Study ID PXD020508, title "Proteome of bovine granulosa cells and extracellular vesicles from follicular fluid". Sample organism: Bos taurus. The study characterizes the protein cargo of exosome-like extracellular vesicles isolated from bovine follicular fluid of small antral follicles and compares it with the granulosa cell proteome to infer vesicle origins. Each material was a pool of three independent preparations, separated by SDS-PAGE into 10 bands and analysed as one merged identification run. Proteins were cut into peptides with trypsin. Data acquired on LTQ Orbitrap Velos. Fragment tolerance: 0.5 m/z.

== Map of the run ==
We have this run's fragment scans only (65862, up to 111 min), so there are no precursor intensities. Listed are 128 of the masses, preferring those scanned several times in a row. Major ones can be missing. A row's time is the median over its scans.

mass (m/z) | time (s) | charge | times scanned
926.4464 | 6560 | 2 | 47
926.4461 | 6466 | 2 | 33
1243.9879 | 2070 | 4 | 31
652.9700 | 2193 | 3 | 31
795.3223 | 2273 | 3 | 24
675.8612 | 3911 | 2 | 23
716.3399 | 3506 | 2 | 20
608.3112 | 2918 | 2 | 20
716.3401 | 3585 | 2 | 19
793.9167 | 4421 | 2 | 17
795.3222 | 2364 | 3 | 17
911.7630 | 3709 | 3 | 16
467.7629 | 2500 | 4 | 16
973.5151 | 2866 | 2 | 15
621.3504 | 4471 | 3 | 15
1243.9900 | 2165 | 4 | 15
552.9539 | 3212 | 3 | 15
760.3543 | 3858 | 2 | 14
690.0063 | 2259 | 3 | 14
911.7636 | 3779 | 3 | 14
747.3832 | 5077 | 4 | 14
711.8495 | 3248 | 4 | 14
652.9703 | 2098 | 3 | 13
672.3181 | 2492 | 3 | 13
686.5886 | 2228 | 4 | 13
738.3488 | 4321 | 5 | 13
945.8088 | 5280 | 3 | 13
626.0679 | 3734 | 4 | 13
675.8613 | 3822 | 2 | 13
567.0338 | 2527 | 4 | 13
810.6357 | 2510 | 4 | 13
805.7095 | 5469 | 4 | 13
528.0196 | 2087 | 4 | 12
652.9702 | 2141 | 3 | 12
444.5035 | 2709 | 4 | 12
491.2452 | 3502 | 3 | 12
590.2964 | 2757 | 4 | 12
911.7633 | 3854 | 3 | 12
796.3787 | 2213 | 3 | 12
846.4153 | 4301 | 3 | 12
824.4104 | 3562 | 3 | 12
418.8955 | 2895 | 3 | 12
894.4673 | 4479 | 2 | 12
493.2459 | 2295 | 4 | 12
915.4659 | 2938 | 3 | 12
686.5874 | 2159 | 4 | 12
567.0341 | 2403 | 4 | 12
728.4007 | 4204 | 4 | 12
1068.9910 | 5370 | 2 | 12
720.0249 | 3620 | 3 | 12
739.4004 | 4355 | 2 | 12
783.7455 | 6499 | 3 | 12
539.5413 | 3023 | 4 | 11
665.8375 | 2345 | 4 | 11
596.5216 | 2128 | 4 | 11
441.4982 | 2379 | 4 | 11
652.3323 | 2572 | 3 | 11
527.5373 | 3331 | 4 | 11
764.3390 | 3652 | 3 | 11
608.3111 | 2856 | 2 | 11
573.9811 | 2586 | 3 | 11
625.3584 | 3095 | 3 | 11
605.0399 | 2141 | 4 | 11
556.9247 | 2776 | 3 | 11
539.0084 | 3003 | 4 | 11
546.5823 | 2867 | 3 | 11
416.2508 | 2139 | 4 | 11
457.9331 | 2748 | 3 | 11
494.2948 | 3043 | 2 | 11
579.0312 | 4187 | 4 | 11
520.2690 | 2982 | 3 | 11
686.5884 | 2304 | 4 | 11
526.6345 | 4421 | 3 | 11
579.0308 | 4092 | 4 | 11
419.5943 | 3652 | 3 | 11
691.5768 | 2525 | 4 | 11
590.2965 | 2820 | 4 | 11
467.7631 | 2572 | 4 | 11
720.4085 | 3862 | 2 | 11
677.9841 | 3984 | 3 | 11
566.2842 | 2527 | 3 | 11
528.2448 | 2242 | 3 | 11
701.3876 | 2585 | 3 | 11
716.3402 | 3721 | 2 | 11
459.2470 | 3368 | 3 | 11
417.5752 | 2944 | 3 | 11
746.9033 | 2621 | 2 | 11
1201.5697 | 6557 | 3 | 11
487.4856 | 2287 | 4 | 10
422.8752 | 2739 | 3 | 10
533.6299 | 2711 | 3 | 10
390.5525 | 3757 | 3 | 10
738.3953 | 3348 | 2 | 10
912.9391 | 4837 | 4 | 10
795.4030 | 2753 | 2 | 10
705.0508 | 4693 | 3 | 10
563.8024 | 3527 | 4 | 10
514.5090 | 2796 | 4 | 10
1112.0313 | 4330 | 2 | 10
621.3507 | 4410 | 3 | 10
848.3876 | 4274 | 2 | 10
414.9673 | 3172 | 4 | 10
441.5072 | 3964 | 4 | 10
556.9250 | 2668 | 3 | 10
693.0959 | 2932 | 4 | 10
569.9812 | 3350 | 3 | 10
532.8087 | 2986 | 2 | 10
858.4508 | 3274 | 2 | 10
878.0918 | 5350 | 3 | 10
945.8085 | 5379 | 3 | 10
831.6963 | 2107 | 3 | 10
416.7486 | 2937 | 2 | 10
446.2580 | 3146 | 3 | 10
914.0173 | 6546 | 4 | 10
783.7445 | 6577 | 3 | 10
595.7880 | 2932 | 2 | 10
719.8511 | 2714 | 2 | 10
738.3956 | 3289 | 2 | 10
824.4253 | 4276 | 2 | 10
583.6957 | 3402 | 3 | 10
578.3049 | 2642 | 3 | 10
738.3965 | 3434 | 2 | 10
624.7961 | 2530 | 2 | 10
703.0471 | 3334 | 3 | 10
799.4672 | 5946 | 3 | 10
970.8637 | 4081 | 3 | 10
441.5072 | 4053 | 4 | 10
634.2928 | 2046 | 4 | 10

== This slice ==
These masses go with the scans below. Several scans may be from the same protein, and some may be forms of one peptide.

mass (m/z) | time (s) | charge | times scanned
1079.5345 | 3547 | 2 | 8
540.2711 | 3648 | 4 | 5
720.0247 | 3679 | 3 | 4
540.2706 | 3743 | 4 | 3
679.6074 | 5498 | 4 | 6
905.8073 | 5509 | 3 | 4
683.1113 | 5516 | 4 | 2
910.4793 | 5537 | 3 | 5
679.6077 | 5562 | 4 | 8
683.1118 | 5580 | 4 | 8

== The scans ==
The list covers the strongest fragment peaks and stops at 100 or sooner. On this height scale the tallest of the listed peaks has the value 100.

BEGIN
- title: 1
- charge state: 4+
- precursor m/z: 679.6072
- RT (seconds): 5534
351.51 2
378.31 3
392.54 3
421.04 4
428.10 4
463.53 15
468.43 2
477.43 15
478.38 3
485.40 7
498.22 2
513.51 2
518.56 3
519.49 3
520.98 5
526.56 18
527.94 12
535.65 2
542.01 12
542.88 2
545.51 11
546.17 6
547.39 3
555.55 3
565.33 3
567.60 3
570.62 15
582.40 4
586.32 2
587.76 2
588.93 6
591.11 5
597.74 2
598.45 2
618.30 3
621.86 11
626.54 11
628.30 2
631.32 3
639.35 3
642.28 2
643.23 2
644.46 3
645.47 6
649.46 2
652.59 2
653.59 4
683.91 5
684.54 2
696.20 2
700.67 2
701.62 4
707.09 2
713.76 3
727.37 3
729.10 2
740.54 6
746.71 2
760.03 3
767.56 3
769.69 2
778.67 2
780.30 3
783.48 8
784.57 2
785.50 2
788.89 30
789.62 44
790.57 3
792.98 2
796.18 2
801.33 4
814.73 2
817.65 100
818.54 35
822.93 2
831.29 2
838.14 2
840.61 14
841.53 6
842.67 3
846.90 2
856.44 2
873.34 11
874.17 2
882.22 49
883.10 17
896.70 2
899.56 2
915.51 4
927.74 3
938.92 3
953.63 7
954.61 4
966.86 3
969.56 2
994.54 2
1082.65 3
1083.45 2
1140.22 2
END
Explained peaks: 477.43: b8++, 526.56: y14+++, 542.01: b9++, 545.51: y15+++, 570.62: b10++, 626.54: y11++, 783.48: b6, 784.57: b6 iso1, 788.89: y14++, 817.65: y15++, 840.61: b7, 841.53: b7 iso1, 873.34: y16-H2O++ or y16-NH3++, 882.22: y16++, 953.63: b8, 954.61: b8 iso1, 1082.65: b9
Likeliest peptide: LIRDVWGIEGPIDAAFTRVNC(cam)QGK
Conf.: 99%

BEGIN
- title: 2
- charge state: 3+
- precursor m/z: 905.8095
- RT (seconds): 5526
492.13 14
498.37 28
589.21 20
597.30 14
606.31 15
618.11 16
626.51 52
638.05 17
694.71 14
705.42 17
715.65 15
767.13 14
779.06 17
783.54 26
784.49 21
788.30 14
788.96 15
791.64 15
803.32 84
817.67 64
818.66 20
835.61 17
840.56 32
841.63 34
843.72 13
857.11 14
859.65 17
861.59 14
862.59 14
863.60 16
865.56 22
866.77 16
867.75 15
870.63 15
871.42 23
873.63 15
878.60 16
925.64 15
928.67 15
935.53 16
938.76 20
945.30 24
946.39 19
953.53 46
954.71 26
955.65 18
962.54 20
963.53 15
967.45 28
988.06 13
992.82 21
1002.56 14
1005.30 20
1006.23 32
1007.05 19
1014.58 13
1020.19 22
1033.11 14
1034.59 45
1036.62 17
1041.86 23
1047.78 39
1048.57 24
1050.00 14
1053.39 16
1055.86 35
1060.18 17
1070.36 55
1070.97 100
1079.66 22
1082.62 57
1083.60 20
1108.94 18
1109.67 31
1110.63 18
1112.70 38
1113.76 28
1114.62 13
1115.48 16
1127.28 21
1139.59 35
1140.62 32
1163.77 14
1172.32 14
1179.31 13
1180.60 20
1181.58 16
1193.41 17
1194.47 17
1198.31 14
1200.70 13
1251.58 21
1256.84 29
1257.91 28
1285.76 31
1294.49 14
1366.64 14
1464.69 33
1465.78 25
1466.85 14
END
The same neutral mass as scan 1, at another charge and at about the same time. Shared peaks include that scan's b6, b7, b8, b9, y14++ and y15++.
Explained peaks: 492.13: y4, 498.37: b4, 597.30: b5, 606.31: y5, 705.42: y6, 783.54: b6, 788.96: y14++, 817.67: y15++, 840.56: b7, 861.59: y7, 935.53: b8-H2O, 938.76: y17++, 953.53: b8, 954.71: b8 iso1, 962.54: y8, 963.53: y8 iso1, 1006.23: b18++, 1055.86: b19++, 1060.18: y19++, 1082.62: b9, 1083.60: b9 iso1, 1109.67: y9 or y20++, 1112.70: b20++, 1139.59: b10, 1180.60: y10, 1181.58: y10 iso1, 1251.58: y11, 1256.84: b22++, 1366.64: y12, 1464.69: b13, 1465.78: b13 iso1
Likeliest peptide: LIRDVWGIEGPIDAAFTRVNC(cam)QGK
Conf.: 99%

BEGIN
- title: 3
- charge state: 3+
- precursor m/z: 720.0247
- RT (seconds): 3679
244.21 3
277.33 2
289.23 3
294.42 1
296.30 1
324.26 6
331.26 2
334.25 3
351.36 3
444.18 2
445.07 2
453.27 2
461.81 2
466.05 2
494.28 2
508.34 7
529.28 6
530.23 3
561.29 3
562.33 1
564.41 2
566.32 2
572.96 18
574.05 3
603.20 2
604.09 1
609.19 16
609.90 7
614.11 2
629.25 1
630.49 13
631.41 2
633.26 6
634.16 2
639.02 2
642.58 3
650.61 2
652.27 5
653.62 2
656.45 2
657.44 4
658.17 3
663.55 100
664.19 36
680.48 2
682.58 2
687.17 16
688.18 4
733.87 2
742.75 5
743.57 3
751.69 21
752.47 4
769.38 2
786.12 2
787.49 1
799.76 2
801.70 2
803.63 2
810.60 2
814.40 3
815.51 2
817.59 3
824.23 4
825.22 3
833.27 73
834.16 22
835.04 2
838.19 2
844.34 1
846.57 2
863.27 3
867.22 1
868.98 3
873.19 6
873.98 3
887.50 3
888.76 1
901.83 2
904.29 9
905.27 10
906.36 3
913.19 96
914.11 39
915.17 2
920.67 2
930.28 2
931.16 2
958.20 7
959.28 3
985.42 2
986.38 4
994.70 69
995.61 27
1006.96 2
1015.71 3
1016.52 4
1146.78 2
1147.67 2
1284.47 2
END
Explained peaks: 244.21: y2, 334.25: b3, 508.34: y9++, 561.29: y5, 572.96: y10++, 609.19: y15+++, 630.49: y11++, 663.55: y16+++, 687.17: y12++, 751.69: y13++, 833.27: y14++, 887.50: y8, 904.29: y15-H2O++ or y15-NH3++, 913.19: y15++, 958.20: b16++, 994.70: y16++, 1015.71: y9
Likeliest peptide: GLYC(cam)YELDEKAVRPGYPK
Conf.: 99%

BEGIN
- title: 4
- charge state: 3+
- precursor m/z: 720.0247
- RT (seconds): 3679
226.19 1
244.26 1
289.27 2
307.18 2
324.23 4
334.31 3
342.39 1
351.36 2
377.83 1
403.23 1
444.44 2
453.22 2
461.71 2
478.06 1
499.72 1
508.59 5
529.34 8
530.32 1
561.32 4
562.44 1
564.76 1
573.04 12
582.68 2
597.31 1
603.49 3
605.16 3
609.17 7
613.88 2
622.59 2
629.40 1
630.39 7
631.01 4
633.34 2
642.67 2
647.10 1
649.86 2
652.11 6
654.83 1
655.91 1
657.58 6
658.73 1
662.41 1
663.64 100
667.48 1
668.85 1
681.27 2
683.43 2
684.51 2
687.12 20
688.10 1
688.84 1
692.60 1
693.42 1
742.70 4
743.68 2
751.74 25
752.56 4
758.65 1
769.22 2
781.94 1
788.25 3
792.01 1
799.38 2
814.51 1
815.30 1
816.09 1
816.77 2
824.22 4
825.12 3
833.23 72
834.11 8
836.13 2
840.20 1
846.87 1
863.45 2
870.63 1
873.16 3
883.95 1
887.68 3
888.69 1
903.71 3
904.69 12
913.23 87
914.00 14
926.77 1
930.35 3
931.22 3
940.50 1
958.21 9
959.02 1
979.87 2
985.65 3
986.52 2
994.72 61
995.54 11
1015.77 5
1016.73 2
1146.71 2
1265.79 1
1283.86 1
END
Same precursor as scan 3 and at about the same time. The peaks in common include that scan's y10++, y11++, y12++, y13++, y14++, y15++, y16++ and y16+++.
Explained peaks: 334.31: b3, 508.59: y9++, 561.32: y5, 562.44: y5 iso1, 573.04: y10++, 630.39: y11++, 663.64: y16+++, 687.12: y12++, 742.70: y13-H2O++, 751.74: y13++, 824.22: y14-H2O++, 833.23: y14++, 887.68: y8, 888.69: y8 iso1, 913.23: y15++, 958.21: b16++, 985.65: y16-H2O++, 994.72: y16++, 1015.77: y9, 1016.73: y9 iso1
Likeliest peptide: GLYC(cam)YELDEKAVRPGYPK
Conf.: 99%

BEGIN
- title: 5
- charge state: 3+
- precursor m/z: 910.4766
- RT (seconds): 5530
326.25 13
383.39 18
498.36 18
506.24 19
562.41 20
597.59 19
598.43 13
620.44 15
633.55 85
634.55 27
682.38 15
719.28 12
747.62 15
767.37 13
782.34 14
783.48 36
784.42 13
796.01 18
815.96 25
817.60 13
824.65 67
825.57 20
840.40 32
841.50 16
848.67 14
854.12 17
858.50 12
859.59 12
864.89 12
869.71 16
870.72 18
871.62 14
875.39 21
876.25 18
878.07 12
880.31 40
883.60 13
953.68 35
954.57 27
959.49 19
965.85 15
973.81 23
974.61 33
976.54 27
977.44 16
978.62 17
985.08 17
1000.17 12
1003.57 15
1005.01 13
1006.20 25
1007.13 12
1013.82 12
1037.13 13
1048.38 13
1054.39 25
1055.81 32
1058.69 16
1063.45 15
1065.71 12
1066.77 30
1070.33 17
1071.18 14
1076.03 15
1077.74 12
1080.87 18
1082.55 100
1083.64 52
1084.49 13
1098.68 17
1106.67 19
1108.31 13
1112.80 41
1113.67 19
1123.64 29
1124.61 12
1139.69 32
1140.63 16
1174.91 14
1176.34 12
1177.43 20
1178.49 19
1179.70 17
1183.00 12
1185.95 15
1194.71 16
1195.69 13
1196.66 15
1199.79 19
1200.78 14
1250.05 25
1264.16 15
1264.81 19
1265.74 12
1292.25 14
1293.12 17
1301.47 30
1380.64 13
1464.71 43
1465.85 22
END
Compared with scan 2, this peptide measures about 14.00 Da heavier. Recurring here: that scan's b7, b8, b9, b10, b13, b18++, b19++ and b20++. Shifted by that mass: scan 2's y4 to 506.24, y5 to 620.44, y6 to 719.28, y7 to 875.39, y8 to 976.54.
Explained peaks: 383.39: b3, 498.36: b4, 506.24: y4, 620.44: y5, 633.55: y11++, 719.28: y6, 747.62: y13++, 783.48: b6, 784.42: b6 iso1, 796.01: y14++, 824.65: y15++, 840.40: b7, 841.50: b7 iso1, 858.50: y7-NH3, 875.39: y7, 953.68: b8, 954.57: b8 iso1, 976.54: y8, 977.44: y8 iso1, 1006.20: b18++, 1055.81: b19++, 1066.77: y19++, 1082.55: b9, 1083.64: b9 iso1, 1112.80: b20++, 1123.64: y9, 1124.61: y9 iso1, 1139.69: b10, 1140.63: b10 iso1, 1194.71: y10, 1195.69: y10 iso1, 1199.79: b21++, 1292.25: b23++, 1380.64: y12, 1464.71: b13, 1465.85: b13 iso1
Likeliest peptide: LIRDVWGIEGPIDAAFTRVNC(pam)QGK
Conf.: 90%

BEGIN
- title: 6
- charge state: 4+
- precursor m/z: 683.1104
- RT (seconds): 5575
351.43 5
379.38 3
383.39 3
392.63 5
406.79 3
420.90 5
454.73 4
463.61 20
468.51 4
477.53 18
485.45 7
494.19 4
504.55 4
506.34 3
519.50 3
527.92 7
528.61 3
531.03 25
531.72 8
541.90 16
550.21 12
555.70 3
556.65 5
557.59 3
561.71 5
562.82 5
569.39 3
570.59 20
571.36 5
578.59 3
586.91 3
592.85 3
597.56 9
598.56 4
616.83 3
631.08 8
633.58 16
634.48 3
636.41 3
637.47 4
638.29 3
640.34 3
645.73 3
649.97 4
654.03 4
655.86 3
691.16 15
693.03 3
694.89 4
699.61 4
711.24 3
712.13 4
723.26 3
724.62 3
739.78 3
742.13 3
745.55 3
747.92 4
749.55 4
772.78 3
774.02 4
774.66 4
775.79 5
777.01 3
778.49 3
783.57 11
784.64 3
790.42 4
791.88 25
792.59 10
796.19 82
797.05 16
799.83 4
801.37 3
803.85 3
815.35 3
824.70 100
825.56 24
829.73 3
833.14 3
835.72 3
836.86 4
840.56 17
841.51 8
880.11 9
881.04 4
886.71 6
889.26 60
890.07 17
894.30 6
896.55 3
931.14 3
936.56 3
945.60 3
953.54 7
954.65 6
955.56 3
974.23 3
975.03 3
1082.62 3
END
The same neutral mass as scan 5, in a different charge state. Recurring here: that scan's b3, b6, b7, b9, y4, y11++, y14++ and y15++.
Explained peaks: 383.39: b3, 477.53: b8++, 506.34: y4, 531.03: y14+++, 541.90: b9++, 550.21: y15+++, 570.59: b10++, 597.56: b5, 598.56: b5 iso1, 631.08: y17+++, 633.58: y11++, 691.16: y12++, 783.57: b6, 784.64: b6 iso1, 796.19: y14++, 824.70: y15++, 840.56: b7, 841.51: b7 iso1, 880.11: y16-H2O++, 889.26: y16++, 1082.62: b9
Likeliest peptide: LIRDVWGIEGPIDAAFTRVNC(pam)QGK
Conf.: 80%

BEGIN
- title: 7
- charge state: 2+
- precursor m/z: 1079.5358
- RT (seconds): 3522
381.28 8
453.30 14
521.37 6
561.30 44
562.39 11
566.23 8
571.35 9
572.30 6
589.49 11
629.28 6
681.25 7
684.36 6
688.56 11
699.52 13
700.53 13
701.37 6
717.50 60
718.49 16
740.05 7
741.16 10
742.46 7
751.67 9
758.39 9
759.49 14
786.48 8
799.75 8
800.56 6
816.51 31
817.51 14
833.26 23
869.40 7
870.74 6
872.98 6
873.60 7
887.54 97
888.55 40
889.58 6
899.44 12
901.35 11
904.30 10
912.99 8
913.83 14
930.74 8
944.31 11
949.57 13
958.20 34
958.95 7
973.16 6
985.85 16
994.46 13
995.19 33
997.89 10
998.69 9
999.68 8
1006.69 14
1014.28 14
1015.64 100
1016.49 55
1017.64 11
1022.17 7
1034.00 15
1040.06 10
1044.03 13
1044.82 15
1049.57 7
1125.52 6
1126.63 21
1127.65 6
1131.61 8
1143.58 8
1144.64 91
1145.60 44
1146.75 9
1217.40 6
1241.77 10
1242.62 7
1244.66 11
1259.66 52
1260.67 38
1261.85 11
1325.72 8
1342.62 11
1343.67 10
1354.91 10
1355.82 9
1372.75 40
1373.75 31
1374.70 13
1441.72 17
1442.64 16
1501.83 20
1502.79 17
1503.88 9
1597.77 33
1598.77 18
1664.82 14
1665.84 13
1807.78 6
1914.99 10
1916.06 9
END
Same neutral mass as scan 3, in a different charge state, but 3 min earlier. Recurring here: that scan's b16++, y5, y8, y9, y13++, y14++, y15++ and y16++.
Explained peaks: 561.30: y5, 562.39: y5 iso1, 629.28: a5, 699.52: y6-H2O, 717.50: y6, 718.49: y6 iso1, 742.46: y13-H2O++, 751.67: y13++, 758.39: a6, 786.48: b6, 816.51: y7, 817.51: y7 iso1, 833.26: y14++, 887.54: y8, 888.55: y8 iso1, 899.44: b7, 912.99: y15++, 958.20: b16++, 994.46: y16++, 1006.69: b17++, 1015.64: y9, 1016.49: y9 iso1, 1125.52: b9-H2O, 1126.63: y10-H2O, 1143.58: b9, 1144.64: y10, 1145.60: y10 iso1, 1259.66: y11, 1260.67: y11 iso1, 1325.72: b11-NH3, 1342.62: b11, 1343.67: b11 iso1, 1372.75: y12, 1373.75: y12 iso1, 1441.72: b12, 1442.64: b12 iso1, 1501.83: y13, 1502.79: y13 iso1, 1597.77: b13, 1598.77: b13 iso1, 1664.82: y14, 1665.84: y14 iso1, 1914.99: b16, 1916.06: b16 iso1
Likeliest peptide: GLYC(cam)YELDEKAVRPGYPK
Conf.: 99%

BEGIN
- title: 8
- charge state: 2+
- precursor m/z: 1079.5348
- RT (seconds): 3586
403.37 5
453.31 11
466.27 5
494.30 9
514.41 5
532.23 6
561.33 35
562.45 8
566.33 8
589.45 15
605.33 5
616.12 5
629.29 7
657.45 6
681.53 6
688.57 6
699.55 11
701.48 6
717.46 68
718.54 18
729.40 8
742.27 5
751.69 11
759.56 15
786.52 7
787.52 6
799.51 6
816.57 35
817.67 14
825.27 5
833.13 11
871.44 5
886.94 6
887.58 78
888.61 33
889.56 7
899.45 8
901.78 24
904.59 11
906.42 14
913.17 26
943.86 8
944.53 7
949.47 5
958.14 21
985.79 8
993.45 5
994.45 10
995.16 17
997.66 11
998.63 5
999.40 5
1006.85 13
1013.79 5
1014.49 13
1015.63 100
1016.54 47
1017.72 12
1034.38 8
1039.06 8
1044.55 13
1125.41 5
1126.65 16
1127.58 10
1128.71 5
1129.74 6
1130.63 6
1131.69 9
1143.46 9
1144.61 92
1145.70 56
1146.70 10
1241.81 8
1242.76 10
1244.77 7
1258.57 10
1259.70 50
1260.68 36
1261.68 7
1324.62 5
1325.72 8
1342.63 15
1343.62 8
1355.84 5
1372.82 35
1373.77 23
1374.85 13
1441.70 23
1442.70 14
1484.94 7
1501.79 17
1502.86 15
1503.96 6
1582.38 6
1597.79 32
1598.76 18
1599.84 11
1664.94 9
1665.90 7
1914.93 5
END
Same precursor as scan 7. Recurring here: that scan's y11, y12, y13, y13++, y14, y14++, y15++ and y16++.
Explained peaks: 466.27: a4, 494.30: b4, 561.33: y5, 562.45: y5 iso1, 629.29: a5, 717.46: y6, 718.54: y6 iso1, 751.69: y13++, 799.51: y7-NH3, 816.57: y7, 817.67: y7 iso1, 833.13: y14++, 871.44: a7, 887.58: y8, 888.61: y8 iso1, 899.45: b7, 913.17: y15++, 958.14: b16++, 994.45: y16++, 997.66: y9-H2O or b17-H2O++, 1014.49: b8, 1015.63: y9, 1016.54: y9 iso1, 1125.41: b9-H2O, 1126.65: y10-H2O, 1127.58: y10-H2O iso1, 1143.46: b9, 1144.61: y10, 1145.70: y10 iso1, 1241.81: y11-H2O, 1242.76: y11-NH3, 1259.70: y11, 1260.68: y11 iso1, 1324.62: b11-H2O, 1325.72: b11-NH3, 1342.63: b11, 1343.62: b11 iso1, 1355.84: y12-NH3, 1372.82: y12, 1373.77: y12 iso1, 1441.70: b12, 1442.70: b12 iso1, 1501.79: y13, 1502.86: y13 iso1, 1597.79: b13, 1598.76: b13 iso1, 1664.94: y14, 1665.90: y14 iso1, 1914.93: b16
Likeliest peptide: GLYC(cam)YELDEKAVRPGYPK
Conf.: 99%

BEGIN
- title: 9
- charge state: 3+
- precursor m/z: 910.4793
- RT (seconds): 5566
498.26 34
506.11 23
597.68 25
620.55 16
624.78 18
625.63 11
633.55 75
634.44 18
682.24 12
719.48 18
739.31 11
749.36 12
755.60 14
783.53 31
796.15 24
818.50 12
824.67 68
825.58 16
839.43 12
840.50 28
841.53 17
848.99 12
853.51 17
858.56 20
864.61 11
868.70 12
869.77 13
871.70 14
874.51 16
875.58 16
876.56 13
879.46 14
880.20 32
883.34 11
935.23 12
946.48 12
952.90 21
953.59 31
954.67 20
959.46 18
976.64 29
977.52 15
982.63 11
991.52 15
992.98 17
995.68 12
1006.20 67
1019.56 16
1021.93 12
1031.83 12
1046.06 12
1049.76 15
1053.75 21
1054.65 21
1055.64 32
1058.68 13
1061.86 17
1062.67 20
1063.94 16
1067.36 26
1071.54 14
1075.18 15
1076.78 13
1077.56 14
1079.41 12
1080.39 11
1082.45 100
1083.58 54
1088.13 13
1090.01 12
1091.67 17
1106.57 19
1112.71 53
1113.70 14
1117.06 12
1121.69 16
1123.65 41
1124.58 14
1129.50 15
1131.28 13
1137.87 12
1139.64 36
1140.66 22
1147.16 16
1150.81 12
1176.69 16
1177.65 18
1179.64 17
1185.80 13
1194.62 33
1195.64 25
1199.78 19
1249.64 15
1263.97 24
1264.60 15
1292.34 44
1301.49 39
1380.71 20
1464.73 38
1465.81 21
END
The same precursor as scan 5. The peaks in common include that scan's y7, y8, y9, y10, y11++, y12, y14++ and y15++.
Explained peaks: 498.26: b4, 506.11: y4, 633.55: y11++, 719.48: y6, 783.53: b6, 796.15: y14++, 824.67: y15++, 840.50: b7, 841.53: b7 iso1, 875.58: y7, 953.59: b8, 954.67: b8 iso1, 976.64: y8, 977.52: y8 iso1, 1006.20: b18++, 1055.64: b19++, 1067.36: y19++, 1082.45: b9, 1083.58: b9 iso1, 1112.71: b20++, 1123.65: y9, 1124.58: y9 iso1, 1139.64: b10, 1140.66: b10 iso1, 1194.62: y10, 1195.64: y10 iso1, 1199.78: b21++, 1263.97: b22++, 1292.34: b23++, 1380.71: y12, 1464.73: b13, 1465.81: b13 iso1
Likeliest peptide: LIRDVWGIEGPIDAAFTRVNC(pam)QGK
Conf.: 90%

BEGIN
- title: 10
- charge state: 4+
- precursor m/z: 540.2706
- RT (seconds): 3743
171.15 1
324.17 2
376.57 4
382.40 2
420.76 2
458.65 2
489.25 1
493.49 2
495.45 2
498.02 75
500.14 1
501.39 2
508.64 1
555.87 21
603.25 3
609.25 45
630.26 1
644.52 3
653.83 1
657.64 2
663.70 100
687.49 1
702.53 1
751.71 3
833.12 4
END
Same neutral mass as scan 3, in a different charge state. Shared peaks include scan 3's y13++, y14++, y15+++ and y16+++.
Explained peaks: 382.40: y10+++, 555.87: y14+++, 609.25: y15+++, 663.70: y16+++, 751.71: y13++, 833.12: y14++
Likeliest peptide: GLYC(cam)YELDEKAVRPGYPK
Conf.: 90%

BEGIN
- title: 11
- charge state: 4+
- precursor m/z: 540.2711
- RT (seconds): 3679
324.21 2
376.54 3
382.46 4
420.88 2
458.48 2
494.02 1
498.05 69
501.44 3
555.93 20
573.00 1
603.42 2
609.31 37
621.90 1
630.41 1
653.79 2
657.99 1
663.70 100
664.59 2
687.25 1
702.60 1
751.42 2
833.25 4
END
The same precursor as scan 10. The peaks in common include scan 10's y10+++, y14++, y14+++, y15+++ and y16+++.
Explained peaks: 382.46: y10+++, 458.48: y12+++, 501.44: y13+++, 555.93: y14+++, 609.31: y15+++, 663.70: y16+++, 833.25: y14++
Likeliest peptide: GLYC(cam)YELDEKAVRPGYPK
Conf.: 90%

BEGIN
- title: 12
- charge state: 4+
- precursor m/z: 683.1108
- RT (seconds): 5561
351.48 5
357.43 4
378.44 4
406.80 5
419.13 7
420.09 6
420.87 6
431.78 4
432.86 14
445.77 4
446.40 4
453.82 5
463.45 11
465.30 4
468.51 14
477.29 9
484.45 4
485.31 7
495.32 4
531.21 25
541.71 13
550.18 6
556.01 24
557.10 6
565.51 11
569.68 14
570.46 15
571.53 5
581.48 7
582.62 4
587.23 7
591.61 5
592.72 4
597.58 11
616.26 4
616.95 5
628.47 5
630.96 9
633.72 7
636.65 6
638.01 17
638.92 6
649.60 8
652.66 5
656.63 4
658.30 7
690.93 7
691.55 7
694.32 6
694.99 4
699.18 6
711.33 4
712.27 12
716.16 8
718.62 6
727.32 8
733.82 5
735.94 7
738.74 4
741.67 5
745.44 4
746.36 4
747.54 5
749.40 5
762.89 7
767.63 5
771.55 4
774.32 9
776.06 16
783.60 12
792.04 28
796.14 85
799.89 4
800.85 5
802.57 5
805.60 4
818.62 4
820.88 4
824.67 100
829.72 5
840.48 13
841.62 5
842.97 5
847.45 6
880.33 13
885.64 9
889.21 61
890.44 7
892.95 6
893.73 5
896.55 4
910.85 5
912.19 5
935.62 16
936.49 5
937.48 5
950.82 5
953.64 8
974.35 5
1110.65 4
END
Against scan 2, this peptide measures about 14.01 Da heavier. Shared peaks include that scan's b5, b6, b7 and b8. Shifted by that mass, divided by the ion's charge: that scan's y14++ to 796.14, y15++ to 824.67.
Explained peaks: 477.29: b8++, 531.21: y14+++, 570.46: b10++, 597.58: b5, 630.96: y17+++, 783.60: b6, 796.14: y14++, 824.67: y15++, 840.48: b7, 841.62: b7 iso1, 889.21: y16++, 935.62: b8-H2O, 936.49: b8-H2O iso1, 953.64: b8
Likeliest peptide: LIRDVWGIEGPIDAAFTR(me)VNC(cam)QGK
Conf.: 55%
Could also be: LIRDVWGIEGPID(me)AAFTRVNC(cam)QGK (prob. 15%); LIRDVWGIEGPIDAAFTRVNC(cam)QGK(me) (prob. 5%)

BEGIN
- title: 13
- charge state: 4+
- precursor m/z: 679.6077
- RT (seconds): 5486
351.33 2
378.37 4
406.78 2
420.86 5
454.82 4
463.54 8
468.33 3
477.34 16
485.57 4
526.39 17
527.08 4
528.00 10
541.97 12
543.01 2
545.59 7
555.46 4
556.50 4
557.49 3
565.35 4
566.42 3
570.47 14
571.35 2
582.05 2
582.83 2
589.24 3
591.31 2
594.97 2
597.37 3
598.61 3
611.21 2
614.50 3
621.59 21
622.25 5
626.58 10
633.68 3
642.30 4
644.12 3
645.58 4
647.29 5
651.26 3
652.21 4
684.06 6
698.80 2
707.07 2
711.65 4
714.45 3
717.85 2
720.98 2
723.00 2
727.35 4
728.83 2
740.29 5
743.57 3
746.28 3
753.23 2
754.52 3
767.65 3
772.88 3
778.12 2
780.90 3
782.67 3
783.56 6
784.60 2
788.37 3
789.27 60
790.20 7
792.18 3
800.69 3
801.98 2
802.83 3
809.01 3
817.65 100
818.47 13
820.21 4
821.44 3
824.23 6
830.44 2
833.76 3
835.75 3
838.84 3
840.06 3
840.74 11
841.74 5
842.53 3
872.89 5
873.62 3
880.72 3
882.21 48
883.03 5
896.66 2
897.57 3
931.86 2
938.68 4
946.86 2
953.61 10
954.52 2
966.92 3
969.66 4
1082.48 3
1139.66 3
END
The same precursor as scan 1. Shared peaks include scan 1's b8++, b9++, b10++, y11++, y14++, y14+++, y15++ and y16++.
Explained peaks: 477.34: b8++, 526.39: y14+++, 541.97: b9++, 570.47: b10++, 597.37: b5, 626.58: y11++, 783.56: b6, 784.60: b6 iso1, 789.27: y14++, 817.65: y15++, 840.74: b7, 841.74: b7 iso1, 882.21: y16++, 953.61: b8, 954.52: b8 iso1, 1139.66: b10
Likeliest peptide: LIRDVWGIEGPIDAAFTRVNC(cam)QGK
Conf.: 99%

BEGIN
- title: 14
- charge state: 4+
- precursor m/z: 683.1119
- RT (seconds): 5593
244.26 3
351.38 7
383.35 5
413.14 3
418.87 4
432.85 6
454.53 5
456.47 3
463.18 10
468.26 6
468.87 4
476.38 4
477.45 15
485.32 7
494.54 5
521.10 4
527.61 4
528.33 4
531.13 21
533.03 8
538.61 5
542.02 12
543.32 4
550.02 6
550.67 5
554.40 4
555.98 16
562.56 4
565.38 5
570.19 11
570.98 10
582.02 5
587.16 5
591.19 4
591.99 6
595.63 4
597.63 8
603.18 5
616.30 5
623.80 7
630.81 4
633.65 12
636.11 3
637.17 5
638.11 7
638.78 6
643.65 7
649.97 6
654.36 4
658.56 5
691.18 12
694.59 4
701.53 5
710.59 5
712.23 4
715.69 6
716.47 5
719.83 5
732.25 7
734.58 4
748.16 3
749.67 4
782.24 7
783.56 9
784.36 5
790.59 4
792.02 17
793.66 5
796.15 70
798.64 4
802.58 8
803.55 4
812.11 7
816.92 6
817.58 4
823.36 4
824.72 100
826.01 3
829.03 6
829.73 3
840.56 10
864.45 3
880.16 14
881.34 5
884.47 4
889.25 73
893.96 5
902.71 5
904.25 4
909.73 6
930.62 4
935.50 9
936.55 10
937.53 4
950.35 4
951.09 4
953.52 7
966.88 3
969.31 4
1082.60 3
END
Explained peaks: 383.35: b3, 477.45: b8++, 531.13: y14+++, 542.02: b9++, 633.65: y11++, 691.18: y12++, 783.56: b6, 796.15: y14++, 824.72: y15++, 840.56: b7, 880.16: y16-H2O++, 889.25: y16++, 935.50: b8-H2O, 936.55: b8-NH3 or y17-H2O++, 1082.60: b9
Likeliest peptide: LIRDVWGIEGPIDAAFTRVNC(pam)QGK
Conf.: 35%

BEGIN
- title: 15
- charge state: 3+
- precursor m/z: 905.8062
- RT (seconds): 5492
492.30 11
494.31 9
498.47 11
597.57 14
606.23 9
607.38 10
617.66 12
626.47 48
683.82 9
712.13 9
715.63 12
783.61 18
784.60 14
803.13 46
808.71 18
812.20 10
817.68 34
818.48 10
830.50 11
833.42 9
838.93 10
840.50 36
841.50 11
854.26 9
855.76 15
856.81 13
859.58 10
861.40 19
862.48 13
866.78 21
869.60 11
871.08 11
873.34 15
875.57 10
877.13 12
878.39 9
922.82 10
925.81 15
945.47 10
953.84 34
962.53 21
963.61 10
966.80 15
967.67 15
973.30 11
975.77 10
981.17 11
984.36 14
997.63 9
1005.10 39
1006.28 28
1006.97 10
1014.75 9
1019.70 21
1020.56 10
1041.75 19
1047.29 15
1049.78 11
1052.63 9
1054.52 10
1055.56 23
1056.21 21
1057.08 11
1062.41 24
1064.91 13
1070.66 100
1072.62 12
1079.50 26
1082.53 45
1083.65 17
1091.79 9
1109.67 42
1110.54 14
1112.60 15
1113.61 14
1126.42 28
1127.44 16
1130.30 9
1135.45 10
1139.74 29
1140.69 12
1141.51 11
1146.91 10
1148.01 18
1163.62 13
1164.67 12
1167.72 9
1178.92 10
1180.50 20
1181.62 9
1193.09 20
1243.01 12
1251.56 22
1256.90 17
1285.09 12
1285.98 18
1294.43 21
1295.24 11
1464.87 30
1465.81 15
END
The same neutral mass as scan 1, in a different charge state. The peaks in common include that scan's b6, b7, b8, b9 and y15++.
Explained peaks: 492.30: y4, 498.47: b4, 606.23: y5, 626.47: y11++ or y17+++, 683.82: y12++, 783.61: b6, 817.68: y15++, 840.50: b7, 841.50: b7 iso1, 861.40: y7, 862.48: y7 iso1, 953.84: b8, 962.53: y8, 963.61: y8 iso1, 1055.56: b19++, 1082.53: b9, 1083.65: b9 iso1, 1109.67: y9 or y20++, 1112.60: b20++, 1139.74: b10, 1140.69: b10 iso1, 1180.50: y10, 1181.62: y10 iso1, 1251.56: y11, 1256.90: b22++, 1464.87: b13, 1465.81: b13 iso1
Likeliest peptide: LIRDVWGIEGPIDAAFTRVNC(cam)QGK
Conf.: 99%

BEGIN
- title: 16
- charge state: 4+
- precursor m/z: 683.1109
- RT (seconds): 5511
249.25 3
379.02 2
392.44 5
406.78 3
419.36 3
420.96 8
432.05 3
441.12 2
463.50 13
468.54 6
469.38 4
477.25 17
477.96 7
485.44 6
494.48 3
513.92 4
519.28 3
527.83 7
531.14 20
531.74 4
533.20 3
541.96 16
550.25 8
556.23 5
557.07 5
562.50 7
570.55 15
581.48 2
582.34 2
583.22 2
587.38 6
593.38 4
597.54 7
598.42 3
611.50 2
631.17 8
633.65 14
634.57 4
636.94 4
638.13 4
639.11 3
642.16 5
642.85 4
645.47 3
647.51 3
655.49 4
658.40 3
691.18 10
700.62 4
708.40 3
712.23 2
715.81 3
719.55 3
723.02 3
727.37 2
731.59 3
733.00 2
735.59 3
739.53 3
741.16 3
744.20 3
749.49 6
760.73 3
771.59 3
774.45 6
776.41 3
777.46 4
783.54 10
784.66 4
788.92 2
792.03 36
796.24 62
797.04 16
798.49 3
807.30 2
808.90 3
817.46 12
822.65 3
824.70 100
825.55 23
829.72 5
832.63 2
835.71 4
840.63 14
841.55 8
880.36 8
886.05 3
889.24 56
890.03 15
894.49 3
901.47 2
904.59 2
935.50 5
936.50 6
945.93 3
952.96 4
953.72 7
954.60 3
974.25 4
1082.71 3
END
Explained peaks: 420.96: b7++, 477.25: b8++, 531.14: y14+++, 541.96: b9++, 570.55: b10++, 597.54: b5, 598.42: b5 iso1, 633.65: y11++, 691.18: y12++, 783.54: b6, 784.66: b6 iso1, 796.24: y14++, 824.70: y15++, 840.63: b7, 841.55: b7 iso1, 880.36: y16-H2O++ or y16-NH3++, 889.24: y16++, 953.72: b8, 954.60: b8 iso1, 1082.71: b9
Likeliest peptide: LIRDVWGIEGPIDAAFTR(me)VNC(cam)QGK
Conf.: 25%
Could also be: LIRDVWGIEGPIDAAFTRVNC(cam)QGK(me) (prob. 5%)

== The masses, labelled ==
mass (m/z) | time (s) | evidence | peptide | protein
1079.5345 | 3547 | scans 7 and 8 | GLYC(cam)YELDEKAVRPGYPK | VTN
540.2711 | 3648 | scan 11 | GLYC(cam)YELDEKAVRPGYPK | VTN
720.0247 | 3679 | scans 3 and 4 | GLYC(cam)YELDEKAVRPGYPK | VTN
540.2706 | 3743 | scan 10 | GLYC(cam)YELDEKAVRPGYPK | VTN
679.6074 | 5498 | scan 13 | LIRDVWGIEGPIDAAFTRVNC(cam)QGK | VTN
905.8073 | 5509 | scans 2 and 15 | LIRDVWGIEGPIDAAFTRVNC(cam)QGK | VTN
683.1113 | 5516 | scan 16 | LIRDVWGIEGPIDAAFTR(me)VNC(cam)QGK (only a guess) | VTN, if the peptide is right
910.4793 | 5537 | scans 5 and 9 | LIRDVWGIEGPIDAAFTRVNC(pam)QGK | VTN
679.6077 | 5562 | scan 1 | LIRDVWGIEGPIDAAFTRVNC(cam)QGK | VTN
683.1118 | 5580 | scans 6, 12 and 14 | LIRDVWGIEGPIDAAFTRVNC(pam)QGK (uncertain) | VTN, if the peptide is right

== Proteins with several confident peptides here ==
- Scans 1, 2, 3, 4, 5, 7, 8, 9, 10, 11, 13 and 15: 2 peptides of Vitronectin (VTN, Q3ZBS7). These scans cover residues 173-214 of its 476 residues. Scans 6, 12, 14 and 16 may belong here too.